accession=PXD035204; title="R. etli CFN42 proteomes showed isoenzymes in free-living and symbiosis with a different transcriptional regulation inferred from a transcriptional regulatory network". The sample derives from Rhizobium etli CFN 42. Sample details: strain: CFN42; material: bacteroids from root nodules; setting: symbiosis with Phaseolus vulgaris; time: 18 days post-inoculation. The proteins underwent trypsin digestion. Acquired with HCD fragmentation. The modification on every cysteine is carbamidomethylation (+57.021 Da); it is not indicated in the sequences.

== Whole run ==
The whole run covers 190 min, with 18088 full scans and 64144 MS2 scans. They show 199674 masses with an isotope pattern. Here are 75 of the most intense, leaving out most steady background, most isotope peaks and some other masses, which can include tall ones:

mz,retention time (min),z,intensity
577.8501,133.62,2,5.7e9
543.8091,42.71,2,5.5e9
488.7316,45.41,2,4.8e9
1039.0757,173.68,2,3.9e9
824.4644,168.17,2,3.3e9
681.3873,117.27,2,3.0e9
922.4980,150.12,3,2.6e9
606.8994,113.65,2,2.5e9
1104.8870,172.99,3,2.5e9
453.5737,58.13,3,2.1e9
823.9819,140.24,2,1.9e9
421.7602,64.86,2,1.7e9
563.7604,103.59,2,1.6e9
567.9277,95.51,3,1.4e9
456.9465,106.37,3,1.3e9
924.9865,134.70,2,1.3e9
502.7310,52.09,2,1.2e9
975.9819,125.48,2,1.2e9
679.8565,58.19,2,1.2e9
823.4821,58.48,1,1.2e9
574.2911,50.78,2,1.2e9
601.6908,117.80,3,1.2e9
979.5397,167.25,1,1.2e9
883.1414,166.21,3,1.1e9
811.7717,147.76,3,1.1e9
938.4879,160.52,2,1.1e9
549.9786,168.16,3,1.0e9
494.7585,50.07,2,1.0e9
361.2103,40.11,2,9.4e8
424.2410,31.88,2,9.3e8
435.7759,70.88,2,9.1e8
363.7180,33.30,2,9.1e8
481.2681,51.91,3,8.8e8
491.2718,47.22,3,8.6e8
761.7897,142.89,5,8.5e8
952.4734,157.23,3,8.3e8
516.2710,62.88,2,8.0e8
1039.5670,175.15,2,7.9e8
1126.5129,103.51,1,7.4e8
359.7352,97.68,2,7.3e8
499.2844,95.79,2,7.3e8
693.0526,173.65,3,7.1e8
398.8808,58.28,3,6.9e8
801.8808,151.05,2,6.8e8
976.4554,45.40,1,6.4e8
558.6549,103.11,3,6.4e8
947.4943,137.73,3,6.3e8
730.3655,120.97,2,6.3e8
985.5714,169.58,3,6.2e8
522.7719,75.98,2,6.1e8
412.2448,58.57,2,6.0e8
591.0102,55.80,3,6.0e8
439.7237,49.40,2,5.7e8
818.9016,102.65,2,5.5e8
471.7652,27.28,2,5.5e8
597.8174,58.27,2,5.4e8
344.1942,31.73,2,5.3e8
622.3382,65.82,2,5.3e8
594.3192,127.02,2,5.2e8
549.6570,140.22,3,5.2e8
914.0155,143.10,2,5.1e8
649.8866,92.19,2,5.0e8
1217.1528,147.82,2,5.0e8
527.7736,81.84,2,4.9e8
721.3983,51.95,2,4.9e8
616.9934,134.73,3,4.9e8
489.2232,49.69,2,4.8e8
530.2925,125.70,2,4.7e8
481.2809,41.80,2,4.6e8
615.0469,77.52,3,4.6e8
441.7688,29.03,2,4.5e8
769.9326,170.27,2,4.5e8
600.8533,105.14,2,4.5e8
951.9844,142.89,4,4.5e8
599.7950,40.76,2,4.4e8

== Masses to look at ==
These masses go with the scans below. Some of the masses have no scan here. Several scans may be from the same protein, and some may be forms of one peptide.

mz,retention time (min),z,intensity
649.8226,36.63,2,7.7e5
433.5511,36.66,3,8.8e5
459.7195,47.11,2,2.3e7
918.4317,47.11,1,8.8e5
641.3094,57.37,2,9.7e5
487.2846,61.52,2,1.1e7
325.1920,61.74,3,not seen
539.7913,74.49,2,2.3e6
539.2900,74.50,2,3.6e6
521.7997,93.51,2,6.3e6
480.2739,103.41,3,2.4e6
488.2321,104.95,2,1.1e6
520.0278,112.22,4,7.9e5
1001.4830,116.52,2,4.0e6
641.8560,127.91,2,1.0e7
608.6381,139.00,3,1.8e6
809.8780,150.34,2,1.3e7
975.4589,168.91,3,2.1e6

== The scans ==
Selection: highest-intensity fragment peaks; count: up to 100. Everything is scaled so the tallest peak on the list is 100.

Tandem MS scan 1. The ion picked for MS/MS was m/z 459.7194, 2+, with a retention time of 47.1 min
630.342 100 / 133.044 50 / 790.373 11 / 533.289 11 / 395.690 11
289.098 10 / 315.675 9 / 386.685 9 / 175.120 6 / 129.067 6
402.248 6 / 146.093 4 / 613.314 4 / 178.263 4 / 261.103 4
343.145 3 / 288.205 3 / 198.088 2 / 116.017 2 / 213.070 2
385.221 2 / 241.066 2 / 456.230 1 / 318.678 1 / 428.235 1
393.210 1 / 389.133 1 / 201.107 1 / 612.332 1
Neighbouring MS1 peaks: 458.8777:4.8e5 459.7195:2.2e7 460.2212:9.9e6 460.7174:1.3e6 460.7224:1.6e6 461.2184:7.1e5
Marked peaks: 175.120 [y1+], 288.205 [y2+], 402.248 [y3+], 533.289 [y4+], 630.342 [y5+], 315.675 [y5++], 790.373 [y6+], 395.690 [y6++], 129.067 [b2+], 289.098 [b3+], 385.221 [y3-NH3+], 613.314 [y5-NH3+], 261.103 [a3+], 343.145 [internal-PMN], 389.133 [internal-CPM], 456.230 [internal-PMNI], 133.044 [immonium C(cam)]
Best candidate: GACPMNIR
Certainty: 99%
Alternatives: none in contention
From: Glutathione S-transferase protein (RHE_CH04014, Q2K328)

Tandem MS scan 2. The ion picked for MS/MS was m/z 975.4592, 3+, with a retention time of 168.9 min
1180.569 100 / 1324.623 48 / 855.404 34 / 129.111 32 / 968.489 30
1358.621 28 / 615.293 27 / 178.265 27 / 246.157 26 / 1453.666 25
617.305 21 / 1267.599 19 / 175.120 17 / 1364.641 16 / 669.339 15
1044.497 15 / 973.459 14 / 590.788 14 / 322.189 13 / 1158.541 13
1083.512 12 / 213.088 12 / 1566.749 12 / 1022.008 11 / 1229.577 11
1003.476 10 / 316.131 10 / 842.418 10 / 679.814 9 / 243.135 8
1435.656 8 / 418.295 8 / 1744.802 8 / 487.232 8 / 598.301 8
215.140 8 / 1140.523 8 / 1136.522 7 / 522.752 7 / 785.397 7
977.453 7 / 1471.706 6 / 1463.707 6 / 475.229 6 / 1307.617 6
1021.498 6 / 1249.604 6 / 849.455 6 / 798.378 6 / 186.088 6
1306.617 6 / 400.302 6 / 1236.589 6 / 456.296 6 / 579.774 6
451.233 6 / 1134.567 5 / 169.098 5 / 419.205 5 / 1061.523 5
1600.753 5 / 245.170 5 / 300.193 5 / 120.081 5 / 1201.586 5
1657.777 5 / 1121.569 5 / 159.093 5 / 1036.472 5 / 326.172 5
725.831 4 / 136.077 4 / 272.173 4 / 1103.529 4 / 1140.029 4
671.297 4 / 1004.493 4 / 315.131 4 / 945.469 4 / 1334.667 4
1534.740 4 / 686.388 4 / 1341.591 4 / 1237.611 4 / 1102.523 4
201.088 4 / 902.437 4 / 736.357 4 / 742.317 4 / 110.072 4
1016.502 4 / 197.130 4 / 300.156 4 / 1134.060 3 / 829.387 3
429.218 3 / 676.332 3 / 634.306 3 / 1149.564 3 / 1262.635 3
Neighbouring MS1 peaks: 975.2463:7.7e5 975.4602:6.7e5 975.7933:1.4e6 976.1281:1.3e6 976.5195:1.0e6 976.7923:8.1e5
Marked peaks: 175.120 [y1+], 322.189 [y2+], 451.233 [y3+], 598.301 [y4+], 669.339 [y5+], 798.378 [y6+], 855.404 [y7+], 968.489 [y8+], 1083.512 [y9+], 1180.569 [y10+], 590.788 [y10++], 1267.599 [y11+], 634.306 [y11++], 1324.623 [y12+], 1453.666 [y13+], 1566.749 [y14+], 419.205 [b3+], 617.305 [b5+], 785.397 [b7+], 842.418 [b8+], 973.459 [b9+], 487.232 [b9++], 1044.497 [b10+], 522.752 [b10++], 1158.541 [b11+], 579.774 [b11++], 1229.577 [b12+], 615.293 [b12++], 1358.621 [b13+], 679.814 [b13++], 1471.706 [b14+], 736.357 [b14++], 1600.753 [b15+], 1657.777 [b16+], 829.387 [b16++], 1744.802 [b17+], 1306.617 [y12-H2O+], 1435.656 [y13-H2O+], 1140.523 [b11-H2O+], 1341.591 [b13-NH3+], 671.297 [b13-NH3++], 945.469 [a9+], 1016.502 [a10+], 1201.586 [a12+], 169.098 [internal-PA], 186.088 [internal-AN], 201.088 [internal-AE], 213.088 [internal-PD], 215.140 [internal-EL-CO], 243.135 [internal-EL], 300.156 [internal-LEG], 315.131 [internal-NAE], 326.172 [internal-PDL], 120.081 [immonium F], 1307.617 [y12-H2O+ M+1]
Best candidate: DRFPTPAGMANAELEGSPDLGEAFEFR
Certainty: 99%
Alternatives: none in contention
From: Oxidoreductase protein (RHE_PE00226, Q2K0L7)

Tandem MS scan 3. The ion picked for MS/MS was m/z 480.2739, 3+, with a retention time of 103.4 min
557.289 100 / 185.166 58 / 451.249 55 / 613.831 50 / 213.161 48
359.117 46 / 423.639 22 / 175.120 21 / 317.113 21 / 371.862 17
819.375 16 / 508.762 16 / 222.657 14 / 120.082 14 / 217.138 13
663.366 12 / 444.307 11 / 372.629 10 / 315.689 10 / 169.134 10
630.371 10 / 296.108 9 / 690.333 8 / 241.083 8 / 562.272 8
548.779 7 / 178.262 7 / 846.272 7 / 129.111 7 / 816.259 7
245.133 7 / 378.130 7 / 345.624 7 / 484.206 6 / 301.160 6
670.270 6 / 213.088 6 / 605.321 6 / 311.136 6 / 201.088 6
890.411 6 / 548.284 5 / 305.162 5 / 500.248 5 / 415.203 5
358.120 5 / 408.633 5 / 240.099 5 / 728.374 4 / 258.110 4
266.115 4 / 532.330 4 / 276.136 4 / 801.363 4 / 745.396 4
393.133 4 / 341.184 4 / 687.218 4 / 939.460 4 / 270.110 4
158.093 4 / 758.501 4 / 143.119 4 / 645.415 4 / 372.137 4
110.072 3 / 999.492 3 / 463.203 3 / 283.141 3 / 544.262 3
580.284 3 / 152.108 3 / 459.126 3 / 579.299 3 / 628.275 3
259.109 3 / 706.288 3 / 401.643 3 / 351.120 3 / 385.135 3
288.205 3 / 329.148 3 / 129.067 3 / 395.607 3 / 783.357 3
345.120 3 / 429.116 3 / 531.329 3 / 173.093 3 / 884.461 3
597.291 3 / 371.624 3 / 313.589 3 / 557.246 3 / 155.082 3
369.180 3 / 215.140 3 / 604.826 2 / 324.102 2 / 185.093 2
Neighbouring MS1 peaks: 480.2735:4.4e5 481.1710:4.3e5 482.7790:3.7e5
Marked peaks: 175.120 [y1+], 444.307 [y3+], 222.657 [y3++], 630.371 [y5+], 315.689 [y5++], 745.396 [y6+], 451.249 [y8++], 508.762 [y9++], 557.289 [y10++], 371.862 [y10+++], 613.831 [y11++], 663.366 [y12++], 213.161 [b2+], 158.093 [y1-NH3+], 728.374 [y6-NH3+], 884.461 [y8-NH3+], 999.492 [y9-NH3+], 500.248 [y9-NH3++], 548.284 [y10-H2O++], 548.779 [y10-NH3++], 604.826 [y11-H2O++], 605.321 [y11-NH3++], 185.166 [a2+], 185.093 [internal-PD-CO], 213.088 [internal-PD], 270.110 [internal-PDG], 369.180 [internal-PDGV], 484.206 [internal-PDGVD]
Best candidate: IVLPDGVDADIRR
Certainty: 99%
Alternatives: none in contention
From: Glutathione S-transferase protein (RHE_CH04014, Q2K328)

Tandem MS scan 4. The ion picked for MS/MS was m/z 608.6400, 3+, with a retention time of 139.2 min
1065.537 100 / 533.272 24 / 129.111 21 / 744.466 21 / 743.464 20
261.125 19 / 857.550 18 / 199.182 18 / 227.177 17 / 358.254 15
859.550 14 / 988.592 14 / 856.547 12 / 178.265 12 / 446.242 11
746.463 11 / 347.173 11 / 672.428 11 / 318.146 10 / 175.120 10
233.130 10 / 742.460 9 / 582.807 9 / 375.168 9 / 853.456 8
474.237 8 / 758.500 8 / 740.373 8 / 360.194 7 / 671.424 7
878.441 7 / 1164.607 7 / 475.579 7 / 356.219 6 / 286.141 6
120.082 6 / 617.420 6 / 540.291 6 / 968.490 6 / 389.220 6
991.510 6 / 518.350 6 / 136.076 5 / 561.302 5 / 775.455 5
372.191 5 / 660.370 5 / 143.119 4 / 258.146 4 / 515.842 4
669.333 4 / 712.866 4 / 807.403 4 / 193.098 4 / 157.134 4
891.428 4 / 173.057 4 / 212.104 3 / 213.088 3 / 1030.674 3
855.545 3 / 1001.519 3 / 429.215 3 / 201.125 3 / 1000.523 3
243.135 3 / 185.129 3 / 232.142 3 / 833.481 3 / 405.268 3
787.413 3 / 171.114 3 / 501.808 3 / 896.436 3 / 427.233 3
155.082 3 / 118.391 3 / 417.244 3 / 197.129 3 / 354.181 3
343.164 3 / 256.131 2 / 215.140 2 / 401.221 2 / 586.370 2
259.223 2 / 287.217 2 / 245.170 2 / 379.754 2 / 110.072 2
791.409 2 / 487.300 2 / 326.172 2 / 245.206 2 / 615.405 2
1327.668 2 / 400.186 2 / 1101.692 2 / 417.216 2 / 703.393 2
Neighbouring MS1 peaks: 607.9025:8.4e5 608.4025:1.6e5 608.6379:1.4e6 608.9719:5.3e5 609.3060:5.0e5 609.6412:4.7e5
Marked peaks: 175.120 [y1+], 540.291 [y4+], 669.333 [y5+], 740.373 [y6+], 853.456 [y7+], 427.233 [y7++], 968.490 [y8+], 1065.537 [y9+], 533.272 [y9++], 1164.607 [y10+], 582.807 [y10++], 1327.668 [y11+], 712.866 [y12++], 173.057 [b2+], 286.141 [b3+], 343.164 [b4+], 400.186 [b5+], 258.146 [a3+], 372.191 [a5+], 212.104 [internal-GGP], 318.146 [internal-GPY], 326.172 [internal-PDI], 360.194 [internal-PYV], 375.168 [internal-GGPY], 417.216 [internal-GPYV], 110.072 [immonium H], 136.076 [immonium Y]
Best candidate: DGLGGPYVPDIAEHIDR
Certainty: 99%
Alternatives: none in contention
From: Oxidoreductase protein (RHE_PE00226, Q2K0L7)

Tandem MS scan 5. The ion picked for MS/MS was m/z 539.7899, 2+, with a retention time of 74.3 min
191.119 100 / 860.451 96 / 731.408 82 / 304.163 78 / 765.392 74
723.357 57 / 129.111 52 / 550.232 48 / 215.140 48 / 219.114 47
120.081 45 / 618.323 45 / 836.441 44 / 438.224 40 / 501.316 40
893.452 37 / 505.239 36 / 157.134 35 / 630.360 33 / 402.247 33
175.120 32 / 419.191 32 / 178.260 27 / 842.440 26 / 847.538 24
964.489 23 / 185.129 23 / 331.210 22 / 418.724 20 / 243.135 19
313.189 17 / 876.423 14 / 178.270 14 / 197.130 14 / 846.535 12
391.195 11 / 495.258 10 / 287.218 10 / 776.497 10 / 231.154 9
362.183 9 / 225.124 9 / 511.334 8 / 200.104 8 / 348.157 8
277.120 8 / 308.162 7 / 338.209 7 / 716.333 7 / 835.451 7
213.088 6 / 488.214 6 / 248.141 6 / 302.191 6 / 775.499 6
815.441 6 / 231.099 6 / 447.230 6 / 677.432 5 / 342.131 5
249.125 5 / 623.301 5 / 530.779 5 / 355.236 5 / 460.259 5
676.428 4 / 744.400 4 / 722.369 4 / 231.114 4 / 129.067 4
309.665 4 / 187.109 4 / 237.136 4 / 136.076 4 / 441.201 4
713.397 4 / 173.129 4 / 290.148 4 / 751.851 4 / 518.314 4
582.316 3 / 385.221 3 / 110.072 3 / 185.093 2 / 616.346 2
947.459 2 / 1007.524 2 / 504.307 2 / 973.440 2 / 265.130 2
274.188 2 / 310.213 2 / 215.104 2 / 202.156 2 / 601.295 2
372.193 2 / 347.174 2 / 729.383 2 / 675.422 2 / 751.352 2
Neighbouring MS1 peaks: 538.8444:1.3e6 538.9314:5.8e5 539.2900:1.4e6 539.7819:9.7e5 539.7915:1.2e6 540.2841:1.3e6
Marked peaks: 175.120 [y1+], 304.163 [y2+], 391.195 [y3+], 505.239 [y4+], 618.323 [y5+], 309.665 [y5++], 765.392 [y6+], 893.452 [y7+], 447.230 [y7++], 964.489 [y8+], 185.129 [b2+], 313.189 [b3+], 460.259 [b4+], 488.214 [y4-NH3+], 601.295 [y5-NH3+], 876.423 [y7-NH3+], 438.224 [y7-H2O++], 947.459 [y8-NH3+], 157.134 [a2+], 530.779 [prec-NH3++], 347.174 [internal-AQF], 120.081 [immonium F]
Best candidate: LAQFLNSER at M+1
Certainty: 99%
Alternatives: none in contention
From: Probable amino acid ABC transporter, ATP-binding protein (RHE_PE00227, Q2K0L6)

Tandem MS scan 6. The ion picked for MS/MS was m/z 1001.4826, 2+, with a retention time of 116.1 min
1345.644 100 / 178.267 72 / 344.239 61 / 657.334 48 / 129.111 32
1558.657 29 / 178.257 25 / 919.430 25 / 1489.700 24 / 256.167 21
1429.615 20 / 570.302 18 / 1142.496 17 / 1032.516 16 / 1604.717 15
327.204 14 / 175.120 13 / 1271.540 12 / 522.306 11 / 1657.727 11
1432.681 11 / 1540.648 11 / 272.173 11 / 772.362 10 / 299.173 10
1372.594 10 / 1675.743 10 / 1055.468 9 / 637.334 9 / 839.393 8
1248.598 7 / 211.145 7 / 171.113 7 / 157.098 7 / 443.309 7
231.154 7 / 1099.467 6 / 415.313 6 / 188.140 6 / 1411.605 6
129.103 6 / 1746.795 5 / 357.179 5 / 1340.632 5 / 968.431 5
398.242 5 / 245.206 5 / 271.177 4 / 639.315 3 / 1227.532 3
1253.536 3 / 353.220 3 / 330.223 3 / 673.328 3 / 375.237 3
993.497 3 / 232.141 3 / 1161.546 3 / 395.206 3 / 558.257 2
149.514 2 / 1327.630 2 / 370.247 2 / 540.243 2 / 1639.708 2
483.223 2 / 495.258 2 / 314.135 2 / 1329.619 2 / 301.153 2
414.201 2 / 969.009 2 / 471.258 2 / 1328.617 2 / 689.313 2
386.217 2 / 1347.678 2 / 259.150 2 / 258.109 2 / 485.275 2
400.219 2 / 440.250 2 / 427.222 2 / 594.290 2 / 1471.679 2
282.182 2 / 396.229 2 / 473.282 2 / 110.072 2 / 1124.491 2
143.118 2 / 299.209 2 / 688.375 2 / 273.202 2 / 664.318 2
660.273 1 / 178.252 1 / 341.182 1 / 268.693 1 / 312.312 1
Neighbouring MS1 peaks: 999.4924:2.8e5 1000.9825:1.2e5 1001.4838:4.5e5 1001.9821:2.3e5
Marked peaks: 175.120 [y1+], 272.173 [y2+], 386.217 [y3+], 570.302 [y5+], 657.334 [y6+], 772.362 [y7+], 919.430 [y8+], 1032.516 [y9+], 1248.598 [y11+], 673.328 [y12++], 1489.700 [y14+], 1604.717 [y15+], 1746.795 [y17+], 157.098 [b2+], 256.167 [b3+], 327.204 [b4+], 398.242 [b5+], 1345.644 [b14+], 1328.617 [y12-NH3+], 664.318 [y12-H2O++], 1471.679 [y14-H2O+], 495.258 [b6-H2O+], 639.315 [b8-H2O+], 1327.630 [b14-H2O+], 129.103 [a2+], 299.209 [a4+], 370.247 [a5+], 143.118 [internal-VA-CO], 171.113 [internal-VA], 258.109 [internal-AAD], 314.135 [internal-PSE], 357.179 [internal-VAAD], 427.222 [internal-PSEI], 689.313 [internal-PSEIFD], 1329.619 [y12-NH3+ M+1]
Best candidate: GVVAADGSPSEIFDSPSNPR
Certainty: 99%
Alternatives: none in contention
From: Probable amino acid ABC transporter, ATP-binding protein (RHE_PE00227, Q2K0L6)

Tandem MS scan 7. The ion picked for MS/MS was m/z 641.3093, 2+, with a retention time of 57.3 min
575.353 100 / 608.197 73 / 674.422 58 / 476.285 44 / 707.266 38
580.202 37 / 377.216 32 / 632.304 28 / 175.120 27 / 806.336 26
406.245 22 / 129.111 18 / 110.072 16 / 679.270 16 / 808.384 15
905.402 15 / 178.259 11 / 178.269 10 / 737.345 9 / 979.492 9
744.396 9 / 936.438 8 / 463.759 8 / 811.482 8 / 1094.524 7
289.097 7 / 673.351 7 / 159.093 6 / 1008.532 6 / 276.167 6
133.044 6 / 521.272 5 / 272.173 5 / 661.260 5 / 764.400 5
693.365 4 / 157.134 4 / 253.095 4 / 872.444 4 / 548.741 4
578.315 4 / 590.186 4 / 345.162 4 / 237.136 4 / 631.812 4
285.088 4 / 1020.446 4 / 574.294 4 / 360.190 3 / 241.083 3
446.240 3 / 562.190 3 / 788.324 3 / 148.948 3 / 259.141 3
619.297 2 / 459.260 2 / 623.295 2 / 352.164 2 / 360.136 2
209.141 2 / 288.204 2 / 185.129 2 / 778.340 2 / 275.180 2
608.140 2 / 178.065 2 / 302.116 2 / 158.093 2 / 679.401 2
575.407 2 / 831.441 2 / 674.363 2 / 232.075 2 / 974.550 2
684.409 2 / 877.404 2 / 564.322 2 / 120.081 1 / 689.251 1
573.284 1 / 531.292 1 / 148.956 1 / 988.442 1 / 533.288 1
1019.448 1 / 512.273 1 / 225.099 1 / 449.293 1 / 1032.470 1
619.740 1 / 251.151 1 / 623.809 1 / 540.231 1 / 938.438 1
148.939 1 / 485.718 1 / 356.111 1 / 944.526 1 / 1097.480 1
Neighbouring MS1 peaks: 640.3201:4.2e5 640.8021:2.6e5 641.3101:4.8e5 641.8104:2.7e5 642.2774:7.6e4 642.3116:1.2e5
Marked peaks: 175.120 [y1+], 276.167 [y2+], 377.216 [y3+], 476.285 [y4+], 575.353 [y5+], 674.422 [y6+], 811.482 [y7+], 406.245 [y7++], 463.759 [y8++], 521.272 [y9++], 241.083 [b2+], 356.111 [b3+], 608.197 [b5+], 707.266 [b6+], 806.336 [b7+], 905.402 [b8+], 158.093 [y1-NH3+], 259.141 [y2-NH3+], 360.190 [y3-NH3+], 459.260 [y4-NH3+], 590.186 [b5-H2O+], 689.251 [b6-H2O+], 788.324 [b7-H2O+], 988.442 [b9-H2O+], 580.202 [a5+], 679.270 [a6+], 778.340 [a7+], 877.404 [a8+], 632.304 [prec-H2O++], 209.141 [internal-HV-CO], 225.099 [internal-DH-CO], 237.136 [internal-HV], 253.095 [internal-DH], 352.164 [internal-DHV], 110.072 [immonium H]
Best candidate: (pyro)-QEDDHVVVTTR
Certainty: 99%
Alternatives: none in contention
From: Oxidoreductase protein (RHE_PE00226, Q2K0L7)

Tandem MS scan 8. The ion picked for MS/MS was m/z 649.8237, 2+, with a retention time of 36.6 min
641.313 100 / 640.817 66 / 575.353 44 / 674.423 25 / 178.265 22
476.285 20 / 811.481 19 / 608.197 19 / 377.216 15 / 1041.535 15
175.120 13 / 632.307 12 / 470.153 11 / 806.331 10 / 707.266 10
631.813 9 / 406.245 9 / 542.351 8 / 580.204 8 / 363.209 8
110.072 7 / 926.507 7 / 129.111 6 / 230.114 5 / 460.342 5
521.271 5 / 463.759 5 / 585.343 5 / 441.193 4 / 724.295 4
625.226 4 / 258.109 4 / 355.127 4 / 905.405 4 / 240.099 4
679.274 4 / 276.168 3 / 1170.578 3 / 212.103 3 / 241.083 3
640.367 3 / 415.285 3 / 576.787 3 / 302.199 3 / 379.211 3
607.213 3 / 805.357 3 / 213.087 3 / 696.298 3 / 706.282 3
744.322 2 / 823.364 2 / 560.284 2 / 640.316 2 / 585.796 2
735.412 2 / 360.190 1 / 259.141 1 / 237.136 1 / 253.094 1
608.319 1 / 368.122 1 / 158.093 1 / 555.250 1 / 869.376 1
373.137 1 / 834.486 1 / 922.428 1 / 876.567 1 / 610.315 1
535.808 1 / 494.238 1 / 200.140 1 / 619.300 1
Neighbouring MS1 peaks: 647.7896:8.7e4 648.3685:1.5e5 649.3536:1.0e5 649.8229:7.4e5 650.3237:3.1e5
Compared with scan 7, this peptide measures about 17.03 Da heavier. Shared peaks include scan 7's y3+, y4+, y5+, y6+, y7+, y7++, y8++ and y9++. Shifted by that mass: that scan's b2+ to 258.109, b3+ to 373.137, b5+ to 625.226, b6+ to 724.295, b7+ to 823.364.
Marked peaks: 175.120 [y1+], 276.168 [y2+], 377.216 [y3+], 476.285 [y4+], 575.353 [y5+], 674.423 [y6+], 811.481 [y7+], 406.245 [y7++], 926.507 [y8+], 463.759 [y8++], 1041.535 [y9+], 521.271 [y9++], 1170.578 [y10+], 585.796 [y10++], 258.109 [b2+], 373.137 [b3+], 625.226 [b5+], 724.295 [b6+], 823.364 [b7+], 922.428 [b8+], 158.093 [y1-NH3+], 259.141 [y2-NH3+], 360.190 [y3-NH3+], 576.787 [y10-H2O++], 240.099 [b2-H2O+], 241.083 [b2-NH3+], 355.127 [b3-H2O+], 470.153 [b4-H2O+], 607.213 [b5-H2O+], 608.197 [b5-NH3+], 706.282 [b6-H2O+], 707.266 [b6-NH3+], 805.357 [b7-H2O+], 806.331 [b7-NH3+], 905.405 [b8-NH3+], 230.114 [a2+], 696.298 [a6+], 640.817 [prec-H2O++], 641.313 [prec-NH3++], 237.136 [internal-HV], 253.094 [internal-DH], 368.122 [internal-DDH], 110.072 [immonium H]
Best candidate: QEDDHVVVTTR
Certainty: 99%
Alternatives: none in contention
From: Oxidoreductase protein (RHE_PE00226, Q2K0L7)

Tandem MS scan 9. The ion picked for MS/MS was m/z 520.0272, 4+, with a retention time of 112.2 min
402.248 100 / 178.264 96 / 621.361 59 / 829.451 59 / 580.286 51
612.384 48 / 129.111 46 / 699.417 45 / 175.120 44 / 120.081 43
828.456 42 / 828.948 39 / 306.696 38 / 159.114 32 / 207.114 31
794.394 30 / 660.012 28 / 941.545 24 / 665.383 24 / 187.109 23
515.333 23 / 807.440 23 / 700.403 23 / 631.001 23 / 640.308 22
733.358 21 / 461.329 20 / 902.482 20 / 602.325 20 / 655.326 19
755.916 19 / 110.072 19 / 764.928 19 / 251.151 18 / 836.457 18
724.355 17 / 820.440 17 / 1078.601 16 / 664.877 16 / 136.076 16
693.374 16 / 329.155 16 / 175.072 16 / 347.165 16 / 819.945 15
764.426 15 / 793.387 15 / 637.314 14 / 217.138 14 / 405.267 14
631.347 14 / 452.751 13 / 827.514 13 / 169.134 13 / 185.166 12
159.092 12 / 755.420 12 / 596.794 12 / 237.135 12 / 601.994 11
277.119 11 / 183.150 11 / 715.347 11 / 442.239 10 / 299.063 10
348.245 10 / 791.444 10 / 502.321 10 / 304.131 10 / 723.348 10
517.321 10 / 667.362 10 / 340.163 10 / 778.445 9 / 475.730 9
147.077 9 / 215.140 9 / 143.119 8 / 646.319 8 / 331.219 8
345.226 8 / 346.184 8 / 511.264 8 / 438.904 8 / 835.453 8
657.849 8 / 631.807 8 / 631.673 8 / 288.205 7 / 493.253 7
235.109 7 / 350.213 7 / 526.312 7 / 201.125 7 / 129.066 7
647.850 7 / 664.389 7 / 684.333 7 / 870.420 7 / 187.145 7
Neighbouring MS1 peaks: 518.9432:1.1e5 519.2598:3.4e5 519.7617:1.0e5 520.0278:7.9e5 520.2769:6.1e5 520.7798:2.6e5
Marked peaks: 175.120 [y1+], 288.205 [y2+], 345.226 [y3+], 402.248 [y4+], 515.333 [y5+], 612.384 [y6+], 306.696 [y6++], 699.417 [y7+], 350.213 [y7++], 828.456 [y8+], 941.545 [y9+], 1078.601 [y10+], 664.877 [y12++], 700.403 [y13++], 764.426 [y14++], 828.948 [y15++], 902.482 [y16++], 601.994 [y16+++], 631.001 [y17+++], 660.012 [y18+++], 187.109 [b2+], 733.358 [b13++], 755.420 [y14-H2O++], 755.916 [y14-NH3++], 819.945 [y15-H2O++], 820.440 [y15-NH3++], 724.355 [b13-H2O++], 159.114 [a2+], 147.077 [internal-SS-CO], 175.072 [internal-SS], 207.114 [internal-SF-CO], 235.109 [internal-SF], 251.151 [internal-HL], 277.119 [internal-FE], 110.072 [immonium H], 120.081 [immonium F], 602.325 [y16+++ M+1], 665.383 [y12++ M+1], 764.928 [y14++ M+1], 829.451 [y15++ M+1]
Best candidate: VSSFEQAHLHLESPIGGLR
Certainty: 99%
Alternatives: none in contention
From: Oxidoreductase protein (RHE_PE00226, Q2K0L7)

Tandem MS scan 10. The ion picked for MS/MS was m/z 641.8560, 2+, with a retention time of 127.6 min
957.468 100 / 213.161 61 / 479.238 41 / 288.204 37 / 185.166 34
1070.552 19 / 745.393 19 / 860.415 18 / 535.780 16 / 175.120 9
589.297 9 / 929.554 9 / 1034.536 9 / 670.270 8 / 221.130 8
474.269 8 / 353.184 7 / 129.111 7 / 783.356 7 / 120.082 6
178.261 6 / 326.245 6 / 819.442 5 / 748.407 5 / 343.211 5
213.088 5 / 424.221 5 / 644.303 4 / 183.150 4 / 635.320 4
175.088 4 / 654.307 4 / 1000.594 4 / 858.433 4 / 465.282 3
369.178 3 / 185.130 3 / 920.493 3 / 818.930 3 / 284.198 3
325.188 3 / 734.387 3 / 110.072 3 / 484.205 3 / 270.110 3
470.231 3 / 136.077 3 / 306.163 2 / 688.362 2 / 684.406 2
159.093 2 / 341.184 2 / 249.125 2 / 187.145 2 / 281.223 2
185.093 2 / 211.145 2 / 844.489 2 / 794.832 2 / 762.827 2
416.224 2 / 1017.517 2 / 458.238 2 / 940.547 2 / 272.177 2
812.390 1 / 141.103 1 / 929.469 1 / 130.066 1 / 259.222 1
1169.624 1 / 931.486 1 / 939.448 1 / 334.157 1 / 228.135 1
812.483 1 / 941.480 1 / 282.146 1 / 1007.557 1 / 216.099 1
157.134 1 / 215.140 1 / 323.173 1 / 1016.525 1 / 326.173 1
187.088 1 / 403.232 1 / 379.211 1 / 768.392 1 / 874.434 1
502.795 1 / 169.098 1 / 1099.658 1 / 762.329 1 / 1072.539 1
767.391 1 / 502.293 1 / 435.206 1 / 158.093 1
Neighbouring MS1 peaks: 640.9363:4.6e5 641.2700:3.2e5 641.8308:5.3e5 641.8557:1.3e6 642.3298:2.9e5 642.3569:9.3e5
Relative to scan 3, the neutral mass is about 156.10 Da lighter. Shared peaks include that scan's b2+ and y1+. Moved by the same mass, divided by the ion's charge: that scan's y3+ to 288.204 (y2+ here), y5+ to 474.269 (y4+ here), y6+ to 589.297 (y5+ here), y10++ to 479.238 (y9++ here), y11++ to 535.780 (y10++ here).
Marked peaks: 175.120 [y1+], 288.204 [y2+], 403.232 [y3+], 474.269 [y4+], 589.297 [y5+], 688.362 [y6+], 745.393 [y7+], 860.415 [y8+], 957.468 [y9+], 479.238 [y9++], 1070.552 [y10+], 535.780 [y10++], 1169.624 [y11+], 213.161 [b2+], 326.245 [b3+], 158.093 [y1-NH3+], 470.231 [y9-H2O++], 185.166 [a2+], 183.150 [internal-LP-CO], 185.093 [internal-PD-CO], 211.145 [internal-LP], 213.088 [internal-PD], 270.110 [internal-PDG], 326.173 [internal-LPD], 369.178 [internal-PDGV], 484.205 [internal-PDGVD]
Best candidate: IVLPDGVDADIR
Certainty: 99%
Alternatives: none in contention
From: Glutathione S-transferase protein (RHE_CH04014, Q2K328)

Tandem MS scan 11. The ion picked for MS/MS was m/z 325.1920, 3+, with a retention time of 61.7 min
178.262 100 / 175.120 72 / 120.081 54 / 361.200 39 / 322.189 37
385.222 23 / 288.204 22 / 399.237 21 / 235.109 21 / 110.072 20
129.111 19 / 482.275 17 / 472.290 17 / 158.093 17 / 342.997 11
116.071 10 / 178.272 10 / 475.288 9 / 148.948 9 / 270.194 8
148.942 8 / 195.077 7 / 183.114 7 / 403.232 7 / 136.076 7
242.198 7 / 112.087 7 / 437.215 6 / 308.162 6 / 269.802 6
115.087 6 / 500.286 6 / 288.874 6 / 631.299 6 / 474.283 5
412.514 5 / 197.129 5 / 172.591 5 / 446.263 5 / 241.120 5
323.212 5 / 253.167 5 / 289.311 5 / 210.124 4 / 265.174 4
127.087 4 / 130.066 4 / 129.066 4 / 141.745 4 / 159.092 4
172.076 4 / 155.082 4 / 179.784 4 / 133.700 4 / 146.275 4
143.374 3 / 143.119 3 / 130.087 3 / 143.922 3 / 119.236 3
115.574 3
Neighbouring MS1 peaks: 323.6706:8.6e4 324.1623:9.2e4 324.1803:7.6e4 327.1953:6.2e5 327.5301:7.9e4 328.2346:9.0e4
Marked peaks: 175.120 [y1+], 361.200 [y2+], 474.283 [y3+], 270.194 [b2+], 399.237 [b3+], 500.286 [b4+], 158.093 [y1-NH3+], 172.591 [y2-NH3++], 253.167 [b2-NH3+], 127.087 [b2-NH3++], 482.275 [b4-H2O+], 242.198 [a2+], 472.290 [a4+], 112.087 [immonium R-NH3], 159.092 [immonium W]
Best candidate: RIETIWR
Certainty: 95%
Alternatives: none in contention
From: Glutathione S-transferase protein (RHE_CH04014, Q2K328)

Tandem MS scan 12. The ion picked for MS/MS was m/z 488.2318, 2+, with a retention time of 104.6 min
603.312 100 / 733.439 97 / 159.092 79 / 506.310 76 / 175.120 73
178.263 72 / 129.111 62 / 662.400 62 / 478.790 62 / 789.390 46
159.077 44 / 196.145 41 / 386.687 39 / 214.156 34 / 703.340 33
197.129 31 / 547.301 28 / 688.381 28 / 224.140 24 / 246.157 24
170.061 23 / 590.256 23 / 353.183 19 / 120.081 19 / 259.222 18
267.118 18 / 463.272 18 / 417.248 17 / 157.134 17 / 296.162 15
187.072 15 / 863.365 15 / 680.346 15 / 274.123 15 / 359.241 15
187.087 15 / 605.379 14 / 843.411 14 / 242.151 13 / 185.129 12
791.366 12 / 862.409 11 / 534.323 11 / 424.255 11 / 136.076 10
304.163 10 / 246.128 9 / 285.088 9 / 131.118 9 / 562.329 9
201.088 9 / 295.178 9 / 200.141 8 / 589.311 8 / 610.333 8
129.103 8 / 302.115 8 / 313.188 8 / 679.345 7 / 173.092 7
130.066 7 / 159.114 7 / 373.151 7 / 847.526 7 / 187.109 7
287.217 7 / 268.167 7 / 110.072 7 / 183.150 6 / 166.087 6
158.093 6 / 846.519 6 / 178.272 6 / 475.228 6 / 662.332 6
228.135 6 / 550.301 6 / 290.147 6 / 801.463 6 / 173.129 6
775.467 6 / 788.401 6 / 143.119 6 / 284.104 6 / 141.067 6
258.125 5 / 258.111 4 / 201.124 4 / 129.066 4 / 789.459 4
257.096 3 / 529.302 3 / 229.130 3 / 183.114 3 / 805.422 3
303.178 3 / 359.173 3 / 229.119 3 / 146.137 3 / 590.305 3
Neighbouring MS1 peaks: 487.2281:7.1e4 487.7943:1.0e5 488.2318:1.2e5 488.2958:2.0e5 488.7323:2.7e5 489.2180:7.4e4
Marked peaks: 175.120 [y1+], 304.163 [y2+], 417.248 [y3+], 603.312 [y5+], 789.390 [y6+], 187.072 [b2+], 373.151 [b3+], 158.093 [y1-NH3+], 386.687 [y6-NH3++], 159.077 [a2+], 159.092 [immonium W]
Best candidate: DAWDALER
Certainty: 50%
Alternatives: none in contention
From: Oxidoreductase protein (RHE_PE00226, Q2K0L7), if the peptide is right
Probably mixed in: QLAGVFLAR, 2+, precursor 487.79. Ions: 242.151 [b2+], 246.157 [y2+], 313.188 [b3+], 359.241 [y3+], 506.310 [y4+], 605.379 [y5+], 662.400 [y6+], 733.439 [y7+], 846.519 [y8+]

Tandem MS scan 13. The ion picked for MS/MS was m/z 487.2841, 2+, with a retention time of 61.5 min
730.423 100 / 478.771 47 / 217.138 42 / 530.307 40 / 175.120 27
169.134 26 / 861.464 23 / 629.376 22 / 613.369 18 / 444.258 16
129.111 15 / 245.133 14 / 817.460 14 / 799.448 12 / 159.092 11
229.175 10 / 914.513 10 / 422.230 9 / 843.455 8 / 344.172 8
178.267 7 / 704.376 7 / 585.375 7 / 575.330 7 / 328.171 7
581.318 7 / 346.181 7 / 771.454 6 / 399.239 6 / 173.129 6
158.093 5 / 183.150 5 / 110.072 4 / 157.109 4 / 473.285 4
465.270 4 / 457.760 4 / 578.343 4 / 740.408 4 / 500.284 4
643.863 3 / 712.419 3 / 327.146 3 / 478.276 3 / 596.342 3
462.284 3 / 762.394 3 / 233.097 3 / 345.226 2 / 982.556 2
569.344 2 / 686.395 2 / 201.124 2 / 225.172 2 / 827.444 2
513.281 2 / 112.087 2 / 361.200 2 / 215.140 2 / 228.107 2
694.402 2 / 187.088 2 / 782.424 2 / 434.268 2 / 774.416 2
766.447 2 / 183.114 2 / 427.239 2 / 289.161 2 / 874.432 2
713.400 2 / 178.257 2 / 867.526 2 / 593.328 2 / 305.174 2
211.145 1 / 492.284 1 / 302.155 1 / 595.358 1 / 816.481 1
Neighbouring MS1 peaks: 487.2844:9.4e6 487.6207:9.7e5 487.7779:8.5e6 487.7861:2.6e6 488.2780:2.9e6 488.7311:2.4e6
The same neutral mass as scan 11, at another charge and at about the same time. Recurring here: that scan's b3+, b4+, y1+ and y2+.
Marked peaks: 175.120 [y1+], 361.200 [y2+], 575.330 [y4+], 704.376 [y5+], 817.460 [y6+], 399.239 [b3+], 500.284 [b4+], 613.369 [b5+], 799.448 [b6+], 157.109 [y1-H2O+], 158.093 [y1-NH3+], 344.172 [y2-NH3+], 595.358 [b5-H2O+], 596.342 [b5-NH3+], 782.424 [b6-NH3+], 585.375 [a5+], 771.454 [a6+], 478.276 [prec-H2O++], 478.771 [prec-NH3++], 112.087 [immonium R-NH3], 159.092 [immonium W]
Best candidate: RIETIWR
Certainty: 99%
Alternatives: none in contention
From: Glutathione S-transferase protein (RHE_CH04014, Q2K328)
Probably mixed in: IMTVGQAVR, 2+, precursor 487.78. Ions: 245.133 [b2+], 345.226 [y3+], 346.181 [b3+], 473.285 [y4+], 530.307 [y5+], 629.376 [y6+], 730.423 [y7+], 861.464 [y8+]

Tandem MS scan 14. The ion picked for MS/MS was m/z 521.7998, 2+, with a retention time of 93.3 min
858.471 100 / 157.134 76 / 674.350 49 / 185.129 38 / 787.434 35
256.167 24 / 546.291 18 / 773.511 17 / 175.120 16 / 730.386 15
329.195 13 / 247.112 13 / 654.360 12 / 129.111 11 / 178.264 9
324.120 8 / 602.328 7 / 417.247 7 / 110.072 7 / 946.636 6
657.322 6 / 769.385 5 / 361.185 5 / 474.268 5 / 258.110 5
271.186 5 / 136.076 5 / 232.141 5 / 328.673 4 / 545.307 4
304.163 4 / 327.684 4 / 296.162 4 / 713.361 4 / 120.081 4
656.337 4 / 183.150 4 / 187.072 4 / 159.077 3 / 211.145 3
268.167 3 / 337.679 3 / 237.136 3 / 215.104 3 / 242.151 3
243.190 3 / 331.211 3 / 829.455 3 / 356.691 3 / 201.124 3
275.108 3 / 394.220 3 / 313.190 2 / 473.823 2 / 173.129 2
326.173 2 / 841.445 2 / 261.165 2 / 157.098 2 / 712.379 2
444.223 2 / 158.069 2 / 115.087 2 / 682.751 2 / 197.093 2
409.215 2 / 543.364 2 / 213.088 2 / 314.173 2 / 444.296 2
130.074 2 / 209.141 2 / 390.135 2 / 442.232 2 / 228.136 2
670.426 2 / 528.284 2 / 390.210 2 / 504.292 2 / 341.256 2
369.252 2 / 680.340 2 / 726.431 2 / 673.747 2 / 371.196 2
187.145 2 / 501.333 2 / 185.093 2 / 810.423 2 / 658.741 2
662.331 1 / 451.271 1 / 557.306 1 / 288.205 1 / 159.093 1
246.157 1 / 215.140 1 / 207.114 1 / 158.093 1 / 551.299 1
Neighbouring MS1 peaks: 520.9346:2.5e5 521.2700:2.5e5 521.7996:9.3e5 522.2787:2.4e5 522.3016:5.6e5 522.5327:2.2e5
Marked peaks: 175.120 [y1+], 304.163 [y2+], 417.247 [y3+], 546.291 [y4+], 674.350 [y5+], 337.679 [y5++], 787.434 [y6+], 394.220 [y6++], 858.471 [y7+], 185.129 [b2+], 256.167 [b3+], 369.252 [b4+], 158.093 [y1-NH3+], 528.284 [y4-H2O+], 656.337 [y5-H2O+], 657.322 [y5-NH3+], 328.673 [y5-H2O++], 841.445 [y7-NH3+], 157.134 [a2+], 341.256 [a4+], 242.151 [internal-LQ], 258.110 [internal-QE], 313.190 [internal-ALQ], 371.196 [internal-LQE], 442.232 [internal-ALQE]
Best candidate: AIALQELER
Certainty: 99%
Alternatives: none in contention
From: Probable amino acid ABC transporter, ATP-binding protein (RHE_PE00227, Q2K0L6)

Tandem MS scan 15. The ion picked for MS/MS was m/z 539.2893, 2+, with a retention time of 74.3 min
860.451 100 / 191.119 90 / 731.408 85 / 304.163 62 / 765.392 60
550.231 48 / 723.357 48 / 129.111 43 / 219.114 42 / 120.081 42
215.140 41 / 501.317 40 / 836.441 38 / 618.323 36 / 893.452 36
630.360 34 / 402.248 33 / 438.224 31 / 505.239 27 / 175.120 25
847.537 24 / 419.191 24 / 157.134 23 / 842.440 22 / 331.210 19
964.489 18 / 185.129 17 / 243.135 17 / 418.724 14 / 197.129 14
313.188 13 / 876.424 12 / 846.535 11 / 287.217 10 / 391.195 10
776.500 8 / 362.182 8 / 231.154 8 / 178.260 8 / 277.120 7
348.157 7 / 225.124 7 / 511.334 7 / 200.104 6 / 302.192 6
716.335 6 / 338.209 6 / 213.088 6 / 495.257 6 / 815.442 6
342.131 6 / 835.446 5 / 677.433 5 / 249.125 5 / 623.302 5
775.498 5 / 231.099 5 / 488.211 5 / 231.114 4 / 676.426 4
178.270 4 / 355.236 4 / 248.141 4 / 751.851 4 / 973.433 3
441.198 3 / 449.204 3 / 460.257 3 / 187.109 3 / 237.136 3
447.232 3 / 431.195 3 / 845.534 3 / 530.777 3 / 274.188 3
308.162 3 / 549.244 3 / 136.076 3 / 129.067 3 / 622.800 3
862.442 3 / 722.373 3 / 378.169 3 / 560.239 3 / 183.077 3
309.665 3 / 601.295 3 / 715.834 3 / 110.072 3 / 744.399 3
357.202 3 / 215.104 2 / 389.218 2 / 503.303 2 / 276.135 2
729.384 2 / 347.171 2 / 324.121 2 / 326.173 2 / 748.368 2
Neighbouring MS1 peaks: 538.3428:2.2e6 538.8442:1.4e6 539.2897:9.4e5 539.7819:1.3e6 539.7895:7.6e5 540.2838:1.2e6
Marked peaks: 175.120 [y1+], 304.163 [y2+], 391.195 [y3+], 505.239 [y4+], 618.323 [y5+], 309.665 [y5++], 765.392 [y6+], 893.452 [y7+], 447.232 [y7++], 964.489 [y8+], 185.129 [b2+], 313.188 [b3+], 460.257 [b4+], 488.211 [y4-NH3+], 601.295 [y5-NH3+], 748.368 [y6-NH3+], 876.424 [y7-NH3+], 438.224 [y7-H2O++], 157.134 [a2+], 530.777 [prec-NH3++], 347.171 [internal-AQF], 389.218 [internal-QFL], 120.081 [immonium F]
Best candidate: LAQFLNSER
Certainty: 99%
Alternatives: none in contention
From: Probable amino acid ABC transporter, ATP-binding protein (RHE_PE00227, Q2K0L6)
Probably mixed in: AFETEVAGVR, 2+, precursor 539.78. Ions: 219.114 [b2+], 274.188 [y2+], 331.210 [y3+], 348.157 [b3+], 402.248 [y4+], 449.204 [b4+], 501.317 [y5+], 630.360 [y6+], 731.408 [y7+], 860.451 [y8+]

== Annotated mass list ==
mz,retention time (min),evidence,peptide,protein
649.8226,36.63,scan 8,QEDDHVVVTTR,Oxidoreductase protein (Q2K0L7)
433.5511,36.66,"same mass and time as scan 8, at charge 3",QEDDHVVVTTR,Oxidoreductase protein (Q2K0L7)
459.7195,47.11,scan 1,GACPMNIR,Glutathione S-transferase protein (Q2K328)
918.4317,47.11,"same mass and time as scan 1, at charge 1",GACPMNIR,Glutathione S-transferase protein (Q2K328)
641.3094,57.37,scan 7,(pyro)-QEDDHVVVTTR,Oxidoreductase protein (Q2K0L7)
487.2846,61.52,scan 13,RIETIWR,Glutathione S-transferase protein (Q2K328)
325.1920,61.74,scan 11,RIETIWR,Glutathione S-transferase protein (Q2K328)
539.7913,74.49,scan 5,LAQFLNSER at M+1,"Probable amino acid ABC transporter, ATP-binding protein (Q2K0L6)"
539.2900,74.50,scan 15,LAQFLNSER,"Probable amino acid ABC transporter, ATP-binding protein (Q2K0L6)"
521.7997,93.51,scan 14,AIALQELER,"Probable amino acid ABC transporter, ATP-binding protein (Q2K0L6)"
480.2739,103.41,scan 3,IVLPDGVDADIRR,Glutathione S-transferase protein (Q2K328)
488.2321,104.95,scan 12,DAWDALER (uncertain),"Oxidoreductase protein (Q2K0L7), if the peptide is right"
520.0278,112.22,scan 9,VSSFEQAHLHLESPIGGLR,Oxidoreductase protein (Q2K0L7)
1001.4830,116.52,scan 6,GVVAADGSPSEIFDSPSNPR,"Probable amino acid ABC transporter, ATP-binding protein (Q2K0L6)"
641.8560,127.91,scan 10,IVLPDGVDADIR,Glutathione S-transferase protein (Q2K328)
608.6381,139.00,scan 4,DGLGGPYVPDIAEHIDR,Oxidoreductase protein (Q2K0L7)
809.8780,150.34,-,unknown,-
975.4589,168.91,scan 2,DRFPTPAGMANAELEGSPDLGEAFEFR,Oxidoreductase protein (Q2K0L7)

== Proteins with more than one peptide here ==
- Scans 1, 3, 10, 11 and 13: 4 peptides of Glutathione S-transferase protein (RHE_CH04014, Q2K328). These scans cover residues 112-119 and 125-143 of its 215 residues.
- Scans 2, 4, 7, 8 and 9: 4 peptides of Oxidoreductase protein (RHE_PE00226, Q2K0L7). These scans cover residues 192-208, 309-338 and 375-401 of its 491 residues. Scan 12 may belong here too.
- Scans 5, 6, 14 and 15: 3 peptides of Probable amino acid ABC transporter, ATP-binding protein (RHE_PE00227, Q2K0L6). These scans cover residues 118-126 and 215-243 of its 246 residues.